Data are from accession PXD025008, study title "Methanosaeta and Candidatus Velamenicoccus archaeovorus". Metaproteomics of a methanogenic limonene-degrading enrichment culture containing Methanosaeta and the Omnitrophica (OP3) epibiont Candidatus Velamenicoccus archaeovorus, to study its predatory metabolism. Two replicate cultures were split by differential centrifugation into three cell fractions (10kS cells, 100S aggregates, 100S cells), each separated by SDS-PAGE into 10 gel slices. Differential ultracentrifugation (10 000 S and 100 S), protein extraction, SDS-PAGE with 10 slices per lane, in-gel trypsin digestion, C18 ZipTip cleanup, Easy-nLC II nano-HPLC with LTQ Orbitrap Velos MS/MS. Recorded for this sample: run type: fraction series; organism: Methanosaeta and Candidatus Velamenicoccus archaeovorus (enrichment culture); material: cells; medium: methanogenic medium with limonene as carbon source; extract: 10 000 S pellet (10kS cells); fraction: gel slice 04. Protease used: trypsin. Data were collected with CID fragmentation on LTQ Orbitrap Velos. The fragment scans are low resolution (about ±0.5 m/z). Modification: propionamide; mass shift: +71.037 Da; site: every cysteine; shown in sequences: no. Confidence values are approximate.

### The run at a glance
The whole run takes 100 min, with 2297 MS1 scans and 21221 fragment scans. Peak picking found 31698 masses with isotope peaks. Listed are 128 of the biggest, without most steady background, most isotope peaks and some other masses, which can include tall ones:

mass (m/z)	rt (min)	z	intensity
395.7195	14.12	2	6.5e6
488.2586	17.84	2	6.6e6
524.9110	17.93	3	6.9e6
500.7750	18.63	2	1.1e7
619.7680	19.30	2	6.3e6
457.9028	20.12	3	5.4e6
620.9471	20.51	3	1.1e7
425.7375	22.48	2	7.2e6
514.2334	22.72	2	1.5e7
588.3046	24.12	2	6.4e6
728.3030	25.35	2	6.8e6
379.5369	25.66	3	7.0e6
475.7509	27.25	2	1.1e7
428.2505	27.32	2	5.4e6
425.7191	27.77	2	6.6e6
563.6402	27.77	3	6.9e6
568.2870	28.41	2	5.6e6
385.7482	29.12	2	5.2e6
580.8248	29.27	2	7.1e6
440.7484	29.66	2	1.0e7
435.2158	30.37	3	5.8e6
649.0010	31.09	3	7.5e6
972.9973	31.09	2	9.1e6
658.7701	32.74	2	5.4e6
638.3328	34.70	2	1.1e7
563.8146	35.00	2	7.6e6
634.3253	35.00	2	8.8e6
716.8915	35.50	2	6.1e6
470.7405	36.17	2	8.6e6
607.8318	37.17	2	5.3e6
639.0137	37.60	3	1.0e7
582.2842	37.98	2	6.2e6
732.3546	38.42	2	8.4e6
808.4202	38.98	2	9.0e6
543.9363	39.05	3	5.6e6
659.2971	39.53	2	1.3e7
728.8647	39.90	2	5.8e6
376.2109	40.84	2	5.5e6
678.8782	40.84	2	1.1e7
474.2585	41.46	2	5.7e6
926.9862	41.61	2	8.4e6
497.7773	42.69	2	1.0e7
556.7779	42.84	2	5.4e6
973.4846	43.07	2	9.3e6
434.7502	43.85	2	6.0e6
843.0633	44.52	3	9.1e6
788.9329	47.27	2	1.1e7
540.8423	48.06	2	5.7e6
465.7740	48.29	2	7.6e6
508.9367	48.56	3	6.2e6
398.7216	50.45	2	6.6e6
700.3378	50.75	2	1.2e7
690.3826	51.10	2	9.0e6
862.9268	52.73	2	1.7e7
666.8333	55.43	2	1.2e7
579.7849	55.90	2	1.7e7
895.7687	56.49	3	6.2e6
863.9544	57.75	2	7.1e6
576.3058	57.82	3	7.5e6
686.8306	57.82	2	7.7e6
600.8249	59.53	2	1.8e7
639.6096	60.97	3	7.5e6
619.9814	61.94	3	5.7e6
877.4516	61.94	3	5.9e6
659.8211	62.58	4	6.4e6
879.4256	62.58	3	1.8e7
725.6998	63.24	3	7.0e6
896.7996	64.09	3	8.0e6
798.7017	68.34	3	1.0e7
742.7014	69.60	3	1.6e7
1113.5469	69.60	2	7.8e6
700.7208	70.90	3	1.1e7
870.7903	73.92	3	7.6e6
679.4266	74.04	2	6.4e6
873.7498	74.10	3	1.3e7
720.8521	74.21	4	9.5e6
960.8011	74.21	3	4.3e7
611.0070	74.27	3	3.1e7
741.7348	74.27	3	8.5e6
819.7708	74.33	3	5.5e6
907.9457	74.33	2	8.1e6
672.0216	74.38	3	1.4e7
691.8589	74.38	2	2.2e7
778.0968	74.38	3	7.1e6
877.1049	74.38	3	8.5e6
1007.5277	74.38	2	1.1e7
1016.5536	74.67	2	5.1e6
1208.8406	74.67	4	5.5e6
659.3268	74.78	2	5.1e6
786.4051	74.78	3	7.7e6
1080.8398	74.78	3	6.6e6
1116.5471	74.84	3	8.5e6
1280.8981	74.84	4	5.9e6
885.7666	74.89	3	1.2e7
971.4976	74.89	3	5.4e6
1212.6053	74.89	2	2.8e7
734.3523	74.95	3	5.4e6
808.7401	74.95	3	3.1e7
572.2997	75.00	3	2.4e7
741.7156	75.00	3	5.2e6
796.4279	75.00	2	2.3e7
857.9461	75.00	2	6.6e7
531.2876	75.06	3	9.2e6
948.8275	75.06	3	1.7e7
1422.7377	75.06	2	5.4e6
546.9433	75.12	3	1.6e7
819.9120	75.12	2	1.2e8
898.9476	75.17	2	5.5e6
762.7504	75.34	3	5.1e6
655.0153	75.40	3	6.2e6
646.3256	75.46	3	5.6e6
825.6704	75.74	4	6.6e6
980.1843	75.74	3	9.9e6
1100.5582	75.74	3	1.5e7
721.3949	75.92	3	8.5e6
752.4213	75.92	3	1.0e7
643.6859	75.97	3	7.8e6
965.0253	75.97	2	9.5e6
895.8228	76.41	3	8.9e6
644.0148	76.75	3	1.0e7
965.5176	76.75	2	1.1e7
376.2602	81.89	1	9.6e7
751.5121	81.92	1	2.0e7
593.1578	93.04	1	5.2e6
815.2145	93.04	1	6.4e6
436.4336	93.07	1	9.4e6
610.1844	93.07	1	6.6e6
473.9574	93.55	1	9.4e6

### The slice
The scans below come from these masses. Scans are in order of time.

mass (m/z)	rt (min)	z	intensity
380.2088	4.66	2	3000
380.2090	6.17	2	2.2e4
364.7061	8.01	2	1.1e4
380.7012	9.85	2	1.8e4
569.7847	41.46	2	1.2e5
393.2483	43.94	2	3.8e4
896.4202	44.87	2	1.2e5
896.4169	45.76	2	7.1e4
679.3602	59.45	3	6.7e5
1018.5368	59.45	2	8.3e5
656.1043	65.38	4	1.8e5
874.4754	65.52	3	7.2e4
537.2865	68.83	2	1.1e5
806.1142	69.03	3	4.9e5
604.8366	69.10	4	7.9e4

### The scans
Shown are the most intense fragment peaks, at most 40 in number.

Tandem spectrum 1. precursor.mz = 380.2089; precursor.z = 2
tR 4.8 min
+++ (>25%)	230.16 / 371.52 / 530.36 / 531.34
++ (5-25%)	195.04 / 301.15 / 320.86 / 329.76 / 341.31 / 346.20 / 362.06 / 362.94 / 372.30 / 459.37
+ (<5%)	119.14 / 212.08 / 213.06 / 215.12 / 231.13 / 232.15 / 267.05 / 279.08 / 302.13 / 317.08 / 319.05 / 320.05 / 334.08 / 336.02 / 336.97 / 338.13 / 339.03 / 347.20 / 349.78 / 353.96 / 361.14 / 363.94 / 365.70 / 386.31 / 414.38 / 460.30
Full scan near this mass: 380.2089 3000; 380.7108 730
Candidate peptides:
1. TQAINGR | confident
Peaks accounted for:
- b(2)-H2O, 212.08
- b(2), 230.16
- y(2), 232.15
- b(3), 301.15
- y(6)^2, 329.76
- y(3), 346.20
- prec-H2O^2, 371.52
- b(4), 414.38
- y(4), 459.37
- y(4) 13C, 460.30
- y(5), 530.36
- y(5) 13C, 531.34

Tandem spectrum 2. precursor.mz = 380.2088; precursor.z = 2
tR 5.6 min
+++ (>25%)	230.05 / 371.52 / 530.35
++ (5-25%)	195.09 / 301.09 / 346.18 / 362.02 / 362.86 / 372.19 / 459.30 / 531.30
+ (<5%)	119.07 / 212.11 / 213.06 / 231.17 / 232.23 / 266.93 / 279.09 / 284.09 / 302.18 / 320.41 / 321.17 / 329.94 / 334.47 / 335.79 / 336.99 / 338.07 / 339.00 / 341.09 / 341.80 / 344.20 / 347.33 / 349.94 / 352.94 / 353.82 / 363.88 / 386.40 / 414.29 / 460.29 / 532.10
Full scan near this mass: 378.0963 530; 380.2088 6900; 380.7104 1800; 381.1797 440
The same precursor as scan 1. The peaks in common include scan 1's b(2), b(3), b(4), y(3), y(4), y(5) and y(6)^2.
Candidate peptides:
1. TQAINGR | confident
Peaks accounted for:
- b(2)-H2O, 212.11
- b(2), 230.05
- b(3), 301.09
- y(6)^2, 329.94
- y(3), 346.18
- prec-H2O^2, 371.52
- b(4), 414.29
- y(4), 459.30
- y(4) 13C, 460.29
- y(5), 530.35
- y(5) 13C, 531.30

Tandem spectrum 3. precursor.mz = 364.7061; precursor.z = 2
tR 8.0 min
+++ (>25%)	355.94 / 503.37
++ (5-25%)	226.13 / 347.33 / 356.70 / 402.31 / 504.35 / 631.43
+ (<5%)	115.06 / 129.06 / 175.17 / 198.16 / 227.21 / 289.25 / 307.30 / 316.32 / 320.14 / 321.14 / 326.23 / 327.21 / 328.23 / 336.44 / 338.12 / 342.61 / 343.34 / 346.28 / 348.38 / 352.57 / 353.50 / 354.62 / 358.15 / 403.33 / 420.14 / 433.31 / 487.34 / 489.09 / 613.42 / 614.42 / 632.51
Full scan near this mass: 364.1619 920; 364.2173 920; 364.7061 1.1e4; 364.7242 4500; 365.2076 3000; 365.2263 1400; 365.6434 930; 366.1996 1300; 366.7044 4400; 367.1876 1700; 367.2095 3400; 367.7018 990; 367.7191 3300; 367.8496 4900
Candidate peptides: none found

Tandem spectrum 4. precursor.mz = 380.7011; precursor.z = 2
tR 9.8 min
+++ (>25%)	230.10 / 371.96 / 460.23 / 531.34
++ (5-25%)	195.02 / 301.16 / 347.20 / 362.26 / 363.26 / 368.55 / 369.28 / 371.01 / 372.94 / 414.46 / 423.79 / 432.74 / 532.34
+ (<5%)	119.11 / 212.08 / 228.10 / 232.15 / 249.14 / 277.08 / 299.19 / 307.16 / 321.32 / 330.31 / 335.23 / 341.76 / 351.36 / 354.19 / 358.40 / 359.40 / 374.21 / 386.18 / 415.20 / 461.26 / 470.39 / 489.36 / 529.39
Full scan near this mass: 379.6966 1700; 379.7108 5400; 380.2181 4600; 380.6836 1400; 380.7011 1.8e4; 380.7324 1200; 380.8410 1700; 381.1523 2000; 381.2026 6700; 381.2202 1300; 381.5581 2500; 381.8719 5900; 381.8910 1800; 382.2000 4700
Relative to scan 1, the neutral mass is about 0.98 Da heavier. Shared peaks include that scan's b(2), b(3) and y(2).
Candidate peptides:
1. TQAIN(deam)GR | confident
Peaks accounted for:
- b(2)-H2O, 212.08
- b(2), 230.10
- y(2), 232.15
- b(3), 301.16
- y(3), 347.20
- prec-H2O^2, 371.96
- y(4), 460.23
- y(4) 13C, 461.26
- b(5), 529.39
- y(5), 531.34
- y(5) 13C, 532.34

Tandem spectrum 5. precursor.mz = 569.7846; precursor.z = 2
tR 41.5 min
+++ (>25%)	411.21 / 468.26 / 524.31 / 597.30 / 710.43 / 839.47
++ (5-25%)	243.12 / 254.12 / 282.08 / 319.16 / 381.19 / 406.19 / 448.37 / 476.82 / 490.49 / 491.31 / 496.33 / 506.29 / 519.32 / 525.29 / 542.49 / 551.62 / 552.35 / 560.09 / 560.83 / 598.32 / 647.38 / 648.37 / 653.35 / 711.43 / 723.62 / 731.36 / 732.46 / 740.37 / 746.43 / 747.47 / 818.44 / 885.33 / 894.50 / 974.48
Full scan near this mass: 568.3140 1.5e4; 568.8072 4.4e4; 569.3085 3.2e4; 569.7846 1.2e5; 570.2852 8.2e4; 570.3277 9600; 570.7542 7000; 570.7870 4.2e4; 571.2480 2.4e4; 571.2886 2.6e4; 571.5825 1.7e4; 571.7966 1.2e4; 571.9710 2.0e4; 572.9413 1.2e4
Candidate peptides:
1. EGLELESYAK | confident
Peaks accounted for:
- b(3)-H2O, 282.08
- y(3), 381.19
- b(4)-H2O, 411.21
- y(4), 468.26
- y(8)^2, 476.82
- y(9)-H2O^2, 496.33
- b(5)-H2O, 524.31
- prec-H2O^2, 560.83
- y(5), 597.30
- y(5) 13C, 598.32
- b(6)-H2O, 653.35
- y(6), 710.43
- y(6) 13C, 711.43
- b(7)-H2O, 740.37
- y(7), 839.47
- b(9)-H2O, 974.48

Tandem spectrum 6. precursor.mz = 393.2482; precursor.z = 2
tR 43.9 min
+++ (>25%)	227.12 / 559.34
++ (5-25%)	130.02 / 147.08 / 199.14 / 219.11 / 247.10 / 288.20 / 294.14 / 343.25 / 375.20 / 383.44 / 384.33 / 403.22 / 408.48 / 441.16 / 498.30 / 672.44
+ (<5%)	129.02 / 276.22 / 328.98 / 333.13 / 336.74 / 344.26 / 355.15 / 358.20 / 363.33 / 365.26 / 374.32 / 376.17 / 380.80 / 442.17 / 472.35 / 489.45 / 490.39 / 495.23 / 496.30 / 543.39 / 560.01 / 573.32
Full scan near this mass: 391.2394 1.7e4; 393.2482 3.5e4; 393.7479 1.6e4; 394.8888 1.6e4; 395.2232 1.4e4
Candidate peptides:
1. ILGVDIR | probable
Peaks accounted for:
- a(2), 199.14
- b(2), 227.12
- y(2), 288.20
- y(6)^2, 336.74
- b(4)-H2O, 365.26
- y(3), 403.22
- b(5), 498.30
- y(5), 559.34
- y(6), 672.44

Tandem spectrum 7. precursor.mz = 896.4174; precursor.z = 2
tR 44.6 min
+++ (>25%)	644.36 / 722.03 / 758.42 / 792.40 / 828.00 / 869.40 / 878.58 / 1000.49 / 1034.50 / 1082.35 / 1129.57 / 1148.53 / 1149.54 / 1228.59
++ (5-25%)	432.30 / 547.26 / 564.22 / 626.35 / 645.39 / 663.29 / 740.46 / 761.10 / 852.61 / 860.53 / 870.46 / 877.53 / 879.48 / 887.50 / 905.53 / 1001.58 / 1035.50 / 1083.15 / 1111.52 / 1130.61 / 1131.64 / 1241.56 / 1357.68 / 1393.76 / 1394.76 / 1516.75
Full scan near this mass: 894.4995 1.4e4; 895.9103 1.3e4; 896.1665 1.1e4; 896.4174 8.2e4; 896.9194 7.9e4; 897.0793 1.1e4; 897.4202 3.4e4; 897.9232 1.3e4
Candidate peptides:
1. GDVYEVEIENPN(deam)GVEK | probable
Peaks accounted for:
- y(4), 432.30
- y(5), 547.26
- b(5), 564.22
- y(6)-H2O, 626.35
- y(6), 644.36
- b(6), 663.29
- y(7)-H2O, 740.46
- y(7), 758.42
- y(13)^2, 761.10
- b(7), 792.40
- b(8), 905.53
- y(9), 1000.49
- y(9) 13C, 1001.58
- b(9), 1034.50
- b(9) 13C, 1035.50
- y(10)-H2O, 1111.52
- y(10), 1129.57
- y(10) 13C, 1130.61
- b(10), 1148.53
- b(10) 13C, 1149.54
- y(11), 1228.59
- y(12), 1357.68
- b(14), 1516.75

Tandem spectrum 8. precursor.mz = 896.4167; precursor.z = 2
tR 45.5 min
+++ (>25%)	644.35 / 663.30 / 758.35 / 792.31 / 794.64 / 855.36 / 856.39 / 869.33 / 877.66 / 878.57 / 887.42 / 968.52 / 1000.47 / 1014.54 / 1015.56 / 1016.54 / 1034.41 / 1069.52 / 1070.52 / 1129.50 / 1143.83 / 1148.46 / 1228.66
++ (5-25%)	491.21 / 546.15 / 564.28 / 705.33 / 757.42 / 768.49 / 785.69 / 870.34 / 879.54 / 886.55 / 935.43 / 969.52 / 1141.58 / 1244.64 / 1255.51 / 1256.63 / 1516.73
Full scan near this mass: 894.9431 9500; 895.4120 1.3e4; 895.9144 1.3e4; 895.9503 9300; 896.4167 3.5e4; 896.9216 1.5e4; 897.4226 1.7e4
The same precursor as scan 7. The peaks in common include scan 7's b(9), b(10), b(14), y(6), y(7), y(9), y(10) and y(11).
Candidate peptides:
1. GDVYEVEIENPN(deam)GVEK | probable
Peaks accounted for:
- b(5)-H2O, 546.15
- b(5), 564.28
- y(6), 644.35
- b(6), 663.30
- y(7), 758.35
- b(7), 792.31
- y(9), 1000.47
- b(9), 1034.41
- y(10), 1129.50
- b(10), 1148.46
- y(11), 1228.66
- b(14), 1516.73

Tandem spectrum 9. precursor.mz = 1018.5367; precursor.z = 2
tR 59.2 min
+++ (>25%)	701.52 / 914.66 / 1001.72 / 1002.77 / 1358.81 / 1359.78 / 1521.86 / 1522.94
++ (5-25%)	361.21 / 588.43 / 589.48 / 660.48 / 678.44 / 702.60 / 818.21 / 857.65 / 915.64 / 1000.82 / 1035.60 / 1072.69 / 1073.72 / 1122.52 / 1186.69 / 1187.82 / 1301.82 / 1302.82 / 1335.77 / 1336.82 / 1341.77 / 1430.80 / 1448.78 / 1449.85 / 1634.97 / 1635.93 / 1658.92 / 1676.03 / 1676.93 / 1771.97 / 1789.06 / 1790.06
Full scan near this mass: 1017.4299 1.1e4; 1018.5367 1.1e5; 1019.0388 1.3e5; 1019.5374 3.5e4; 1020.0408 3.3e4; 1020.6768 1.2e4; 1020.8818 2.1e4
Candidate peptides:
1. GASSVLYGDNASGGVINIITK | confident
Peaks accounted for:
- y(3), 361.21
- y(5), 588.43
- y(5) 13C, 589.48
- b(7)-H2O, 660.48
- b(7), 678.44
- y(6), 701.52
- y(6) 13C, 702.60
- y(16)^2, 818.21
- y(8), 857.65
- y(9), 914.66
- y(9) 13C, 915.64
- y(10), 1001.72
- y(10) 13C, 1002.77
- b(11), 1035.60
- y(11), 1072.69
- y(11) 13C, 1073.72
- b(12), 1122.52
- y(12), 1186.69
- y(12) 13C, 1187.82
- y(13), 1301.82
- y(13) 13C, 1302.82
- b(15), 1335.77
- b(15) 13C, 1336.82
- y(14)-NH3, 1341.77
- y(14), 1358.81
- y(14) 13C, 1359.78
- b(16)-H2O, 1430.80
- b(16), 1448.78
- b(16) 13C, 1449.85
- y(15), 1521.86
- y(15) 13C, 1522.94
- y(16), 1634.97
- y(16) 13C, 1635.93
- b(18)-NH3, 1658.92
- b(18), 1676.03
- b(18) 13C, 1676.93
- b(19)-NH3, 1771.97
- b(19), 1789.06
- b(19) 13C, 1790.06

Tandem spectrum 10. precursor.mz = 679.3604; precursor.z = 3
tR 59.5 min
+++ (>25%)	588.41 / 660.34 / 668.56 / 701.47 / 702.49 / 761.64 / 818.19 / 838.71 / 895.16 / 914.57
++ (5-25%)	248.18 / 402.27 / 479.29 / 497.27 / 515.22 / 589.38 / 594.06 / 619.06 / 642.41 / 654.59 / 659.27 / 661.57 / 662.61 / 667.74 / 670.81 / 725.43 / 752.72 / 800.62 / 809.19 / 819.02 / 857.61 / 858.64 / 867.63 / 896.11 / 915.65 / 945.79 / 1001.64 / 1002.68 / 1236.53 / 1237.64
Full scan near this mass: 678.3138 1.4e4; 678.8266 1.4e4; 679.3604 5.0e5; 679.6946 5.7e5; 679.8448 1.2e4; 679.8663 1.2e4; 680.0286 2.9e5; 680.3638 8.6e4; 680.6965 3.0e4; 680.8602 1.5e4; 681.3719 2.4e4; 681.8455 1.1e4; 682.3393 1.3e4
Same neutral mass as scan 9, in a different charge state and at about the same time. Recurring here: scan 9's y(5), y(6), y(8), y(9), y(10) and y(16)^2.
Candidate peptides:
1. GASSVLYGDNASGGVINIITK | confident
Peaks accounted for:
- y(2), 248.18
- b(5), 402.27
- b(6)-H2O, 497.27
- b(6), 515.22
- y(5), 588.41
- y(5) 13C, 589.38
- y(12)^2, 594.06
- b(14)^2, 619.06
- y(13)-H2O^2, 642.41
- b(15)-H2O^2, 659.27
- b(7)-H2O, 660.34
- b(15)^2, 668.56
- y(6), 701.47
- y(6) 13C, 702.49
- y(15)^2, 761.64
- y(7), 800.62
- y(16)-H2O^2, 809.19
- y(16)^2, 818.19
- b(18)^2, 838.71
- y(8), 857.61
- y(8) 13C, 858.64
- y(17)^2, 867.63
- b(19)^2, 895.16
- y(9), 914.57
- y(9) 13C, 915.65
- b(20)^2 or y(19)-H2O^2, 945.79
- y(10), 1001.64
- y(10) 13C, 1002.68
- b(14), 1236.53
- b(14) 13C, 1237.64

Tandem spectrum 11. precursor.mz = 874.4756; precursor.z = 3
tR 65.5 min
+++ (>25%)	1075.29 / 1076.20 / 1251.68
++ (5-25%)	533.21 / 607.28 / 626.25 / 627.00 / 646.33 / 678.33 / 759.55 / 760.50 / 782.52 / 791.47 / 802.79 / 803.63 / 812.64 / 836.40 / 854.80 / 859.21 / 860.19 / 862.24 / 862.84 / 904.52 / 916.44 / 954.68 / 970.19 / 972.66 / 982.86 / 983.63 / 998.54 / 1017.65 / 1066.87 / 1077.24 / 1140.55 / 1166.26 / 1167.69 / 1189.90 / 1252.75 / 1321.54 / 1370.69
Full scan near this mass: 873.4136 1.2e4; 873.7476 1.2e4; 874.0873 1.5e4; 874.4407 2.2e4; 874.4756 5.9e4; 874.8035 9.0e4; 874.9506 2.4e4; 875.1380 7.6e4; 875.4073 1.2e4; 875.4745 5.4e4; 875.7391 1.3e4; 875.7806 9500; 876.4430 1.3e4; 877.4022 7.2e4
Candidate peptides:
1. DTAGKPIVTDLGAMPHLLIAGTTGSGK | probable
Peaks accounted for:
- y(6)-NH3, 533.21
- y(7), 607.28
- y(13)^2, 626.25
- y(8), 678.33
- b(8), 782.52
- y(9), 791.47
- y(25)^3 or b(16)^2, 802.79
- y(17)^2, 812.64
- y(26)^3, 836.40
- y(10), 904.52
- b(18)^2, 916.44
- y(20)^2, 970.19
- b(19)^2, 972.66
- b(10), 998.54
- y(11), 1017.65
- y(22)^2, 1075.29
- b(24)^2, 1166.26
- y(24)^2, 1167.69
- y(13), 1251.68
- y(13) 13C, 1252.75
- b(14), 1370.69

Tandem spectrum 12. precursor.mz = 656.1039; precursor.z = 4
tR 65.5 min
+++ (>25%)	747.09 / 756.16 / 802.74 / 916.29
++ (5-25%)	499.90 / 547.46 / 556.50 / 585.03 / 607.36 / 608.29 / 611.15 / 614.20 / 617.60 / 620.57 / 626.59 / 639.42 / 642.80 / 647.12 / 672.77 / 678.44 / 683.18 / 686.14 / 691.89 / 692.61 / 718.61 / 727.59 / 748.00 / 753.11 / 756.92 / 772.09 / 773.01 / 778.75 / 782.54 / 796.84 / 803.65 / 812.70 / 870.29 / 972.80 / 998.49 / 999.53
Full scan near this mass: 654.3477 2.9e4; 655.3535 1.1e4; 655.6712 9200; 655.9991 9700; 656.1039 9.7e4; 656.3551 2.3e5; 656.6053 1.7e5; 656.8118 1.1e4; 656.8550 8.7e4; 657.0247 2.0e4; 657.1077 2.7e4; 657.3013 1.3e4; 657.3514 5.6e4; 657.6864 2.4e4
Same neutral mass as scan 11, at another charge and at about the same time. The peaks in common include scan 11's b(8), b(10), b(18)^2, b(19)^2, y(7), y(8), y(13)^2 and y(17)^2.
Candidate peptides:
1. DTAGKPIVTDLGAMPHLLIAGTTGSGK | confident
Peaks accounted for:
- b(10)^2, 499.90
- b(11)^2, 556.50
- b(12)^2, 585.03
- y(7), 607.36
- y(19)^3, 614.20
- b(13)^2, 620.57
- y(13)^2, 626.59
- y(8), 678.44
- b(14)^2, 686.14
- y(14)^2, 691.89
- y(15)^2, 727.59
- y(16)-H2O^2, 747.09
- y(16)^2, 756.16
- b(8), 782.54
- y(25)^3 or b(16)^2, 802.74
- y(17)^2, 812.70
- y(18)^2, 870.29
- b(18)^2, 916.29
- b(19)^2, 972.80
- b(10), 998.49

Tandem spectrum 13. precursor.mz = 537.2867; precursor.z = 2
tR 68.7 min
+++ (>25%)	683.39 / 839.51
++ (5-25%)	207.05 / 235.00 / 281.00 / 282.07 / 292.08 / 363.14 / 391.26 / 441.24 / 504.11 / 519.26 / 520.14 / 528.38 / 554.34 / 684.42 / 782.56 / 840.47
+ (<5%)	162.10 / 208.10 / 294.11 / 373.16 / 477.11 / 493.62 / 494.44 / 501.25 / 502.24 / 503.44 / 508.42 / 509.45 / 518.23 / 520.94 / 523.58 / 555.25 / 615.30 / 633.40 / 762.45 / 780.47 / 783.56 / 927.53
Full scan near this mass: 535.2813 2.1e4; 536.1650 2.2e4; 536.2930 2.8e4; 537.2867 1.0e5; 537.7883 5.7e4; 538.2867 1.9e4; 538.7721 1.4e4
Candidate peptides:
1. SFGVEIFFK | confident
Peaks accounted for:
- a(2), 207.05
- b(2), 235.00
- b(3), 292.08
- y(2), 294.11
- a(4), 363.14
- b(4), 391.26
- y(3), 441.24
- b(5)-H2O, 502.24
- b(5), 520.14
- b(5) 13C, 520.94
- prec-H2O^2, 528.38
- y(4), 554.34
- y(4) 13C, 555.25
- b(6), 633.40
- y(5), 683.39
- y(5) 13C, 684.42
- b(7), 780.47
- y(6), 782.56
- y(6) 13C, 783.56
- y(7), 839.51
- y(7) 13C, 840.47
- b(8), 927.53

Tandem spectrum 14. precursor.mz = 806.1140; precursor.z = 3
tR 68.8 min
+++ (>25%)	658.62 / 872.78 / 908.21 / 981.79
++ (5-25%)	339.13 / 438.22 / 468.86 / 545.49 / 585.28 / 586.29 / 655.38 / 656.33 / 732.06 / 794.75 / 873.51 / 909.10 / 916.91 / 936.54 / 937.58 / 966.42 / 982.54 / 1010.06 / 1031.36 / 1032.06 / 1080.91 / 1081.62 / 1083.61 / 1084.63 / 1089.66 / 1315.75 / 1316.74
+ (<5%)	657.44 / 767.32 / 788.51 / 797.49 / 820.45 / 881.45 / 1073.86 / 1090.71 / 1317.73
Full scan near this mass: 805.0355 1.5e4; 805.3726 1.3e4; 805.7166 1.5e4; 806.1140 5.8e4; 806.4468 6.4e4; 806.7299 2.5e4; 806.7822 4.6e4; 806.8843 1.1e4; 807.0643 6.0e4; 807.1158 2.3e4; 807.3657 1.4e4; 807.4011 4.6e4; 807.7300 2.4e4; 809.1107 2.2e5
Candidate peptides:
1. QQVVFAPIAFPEPVFSSSIKPK | probable
Peaks accounted for:
- b(3)-NH3, 339.13
- b(4)-NH3, 438.22
- y(10)^2, 545.49
- b(5)-NH3, 585.28
- b(5)-NH3 13C, 586.29
- b(6)-H2O or b(12)-H2O^2, 655.38
- y(12)^2, 658.62
- y(13)^2, 732.06
- y(14)^2, 767.32
- y(16)^2, 872.78
- y(17)^2, 908.21
- b(9)-H2O, 936.54
- b(18)^2, 966.42
- y(18)^2, 981.79
- y(19)^2, 1031.36
- y(20)^2, 1080.91
- b(10)-H2O, 1083.61
- y(10), 1089.66
- y(10) 13C, 1090.71
- y(12), 1315.75
- y(12) 13C, 1316.74

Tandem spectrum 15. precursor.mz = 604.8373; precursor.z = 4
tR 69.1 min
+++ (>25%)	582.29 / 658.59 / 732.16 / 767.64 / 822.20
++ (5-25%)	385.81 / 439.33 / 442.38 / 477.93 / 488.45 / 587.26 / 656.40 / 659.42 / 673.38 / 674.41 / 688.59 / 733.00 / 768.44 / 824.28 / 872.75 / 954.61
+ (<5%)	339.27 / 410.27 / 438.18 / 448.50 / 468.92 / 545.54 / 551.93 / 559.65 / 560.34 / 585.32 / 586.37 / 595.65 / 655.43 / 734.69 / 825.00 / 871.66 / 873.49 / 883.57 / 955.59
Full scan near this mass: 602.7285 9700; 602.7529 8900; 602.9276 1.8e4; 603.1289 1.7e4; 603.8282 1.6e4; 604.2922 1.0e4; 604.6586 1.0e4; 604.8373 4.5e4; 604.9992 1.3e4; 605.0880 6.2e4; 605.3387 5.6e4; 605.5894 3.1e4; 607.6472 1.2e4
The same neutral mass as scan 14, at another charge and at about the same time. Recurring here: scan 14's y(12)^2, y(13)^2, y(14)^2 and y(16)^2.
Candidate peptides:
1. QQVVFAPIAFPEPVFSSSIKPK | probable
Peaks accounted for:
- b(3)-NH3, 339.27
- b(7)^2, 385.81
- b(8)^2, 442.38
- b(9)^2, 477.93
- y(16)^3, 582.29
- b(5)-NH3, 585.32
- b(6)-NH3, 656.40
- y(12)^2, 658.59
- b(6), 673.38
- b(6) 13C, 674.41
- y(13)^2, 732.16
- y(14)^2, 767.64
- y(15)^2, 824.28
- y(16)^2, 872.75
- b(8), 883.57
- b(9), 954.61
- b(9) 13C, 955.59

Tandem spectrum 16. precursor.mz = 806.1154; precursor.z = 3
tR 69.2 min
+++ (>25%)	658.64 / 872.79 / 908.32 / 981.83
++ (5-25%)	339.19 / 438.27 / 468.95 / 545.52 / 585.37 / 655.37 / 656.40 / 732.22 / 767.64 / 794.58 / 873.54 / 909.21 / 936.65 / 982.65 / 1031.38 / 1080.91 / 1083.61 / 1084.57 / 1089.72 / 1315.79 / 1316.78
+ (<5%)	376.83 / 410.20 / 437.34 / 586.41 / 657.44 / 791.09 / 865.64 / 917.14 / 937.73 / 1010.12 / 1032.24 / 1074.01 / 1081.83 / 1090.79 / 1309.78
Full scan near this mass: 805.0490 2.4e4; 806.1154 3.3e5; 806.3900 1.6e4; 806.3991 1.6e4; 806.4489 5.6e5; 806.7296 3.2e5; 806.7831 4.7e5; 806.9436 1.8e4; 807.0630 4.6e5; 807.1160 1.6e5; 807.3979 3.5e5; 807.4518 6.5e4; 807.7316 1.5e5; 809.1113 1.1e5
The same precursor as scan 14 and at about the same time. Recurring here: scan 14's y(12)^2, y(13)^2, y(14)^2, y(16)^2, y(17)^2, y(18)^2, y(19)^2 and y(20)^2.
Candidate peptides:
1. QQVVFAPIAFPEPVFSSSIKPK | probable
Peaks accounted for:
- b(3)-NH3, 339.19
- b(4)-H2O, 437.34
- b(4)-NH3, 438.27
- y(10)^2, 545.52
- b(5)-NH3, 585.37
- b(5)-NH3 13C, 586.41
- b(6)-H2O or b(12)-H2O^2, 655.37
- b(6)-NH3, 656.40
- b(6)-NH3 13C, 657.44
- y(12)^2, 658.64
- y(13)^2, 732.22
- y(14)^2, 767.64
- y(16)^2, 872.79
- y(17)^2, 908.32
- b(9)-H2O, 936.65
- b(9)-H2O 13C, 937.73
- y(18)^2, 981.83
- y(19)^2, 1031.38
- y(20)^2, 1080.91
- b(10)-H2O, 1083.61
- y(10), 1089.72
- y(10) 13C, 1090.79
- b(12)-H2O, 1309.78
- y(12), 1315.79
- y(12) 13C, 1316.78

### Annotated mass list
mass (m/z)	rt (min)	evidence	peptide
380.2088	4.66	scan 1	TQAINGR
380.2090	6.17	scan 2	TQAINGR
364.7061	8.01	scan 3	not assigned
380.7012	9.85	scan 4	TQAIN(deam)GR
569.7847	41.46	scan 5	EGLELESYAK
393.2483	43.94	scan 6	ILGVDIR
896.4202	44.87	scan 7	GDVYEVEIENPN(deam)GVEK
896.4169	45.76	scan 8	GDVYEVEIENPN(deam)GVEK
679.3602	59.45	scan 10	GASSVLYGDNASGGVINIITK
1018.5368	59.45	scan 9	GASSVLYGDNASGGVINIITK
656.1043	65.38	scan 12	DTAGKPIVTDLGAMPHLLIAGTTGSGK
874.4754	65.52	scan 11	DTAGKPIVTDLGAMPHLLIAGTTGSGK
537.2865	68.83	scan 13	SFGVEIFFK
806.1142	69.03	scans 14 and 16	QQVVFAPIAFPEPVFSSSIKPK
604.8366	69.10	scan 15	QQVVFAPIAFPEPVFSSSIKPK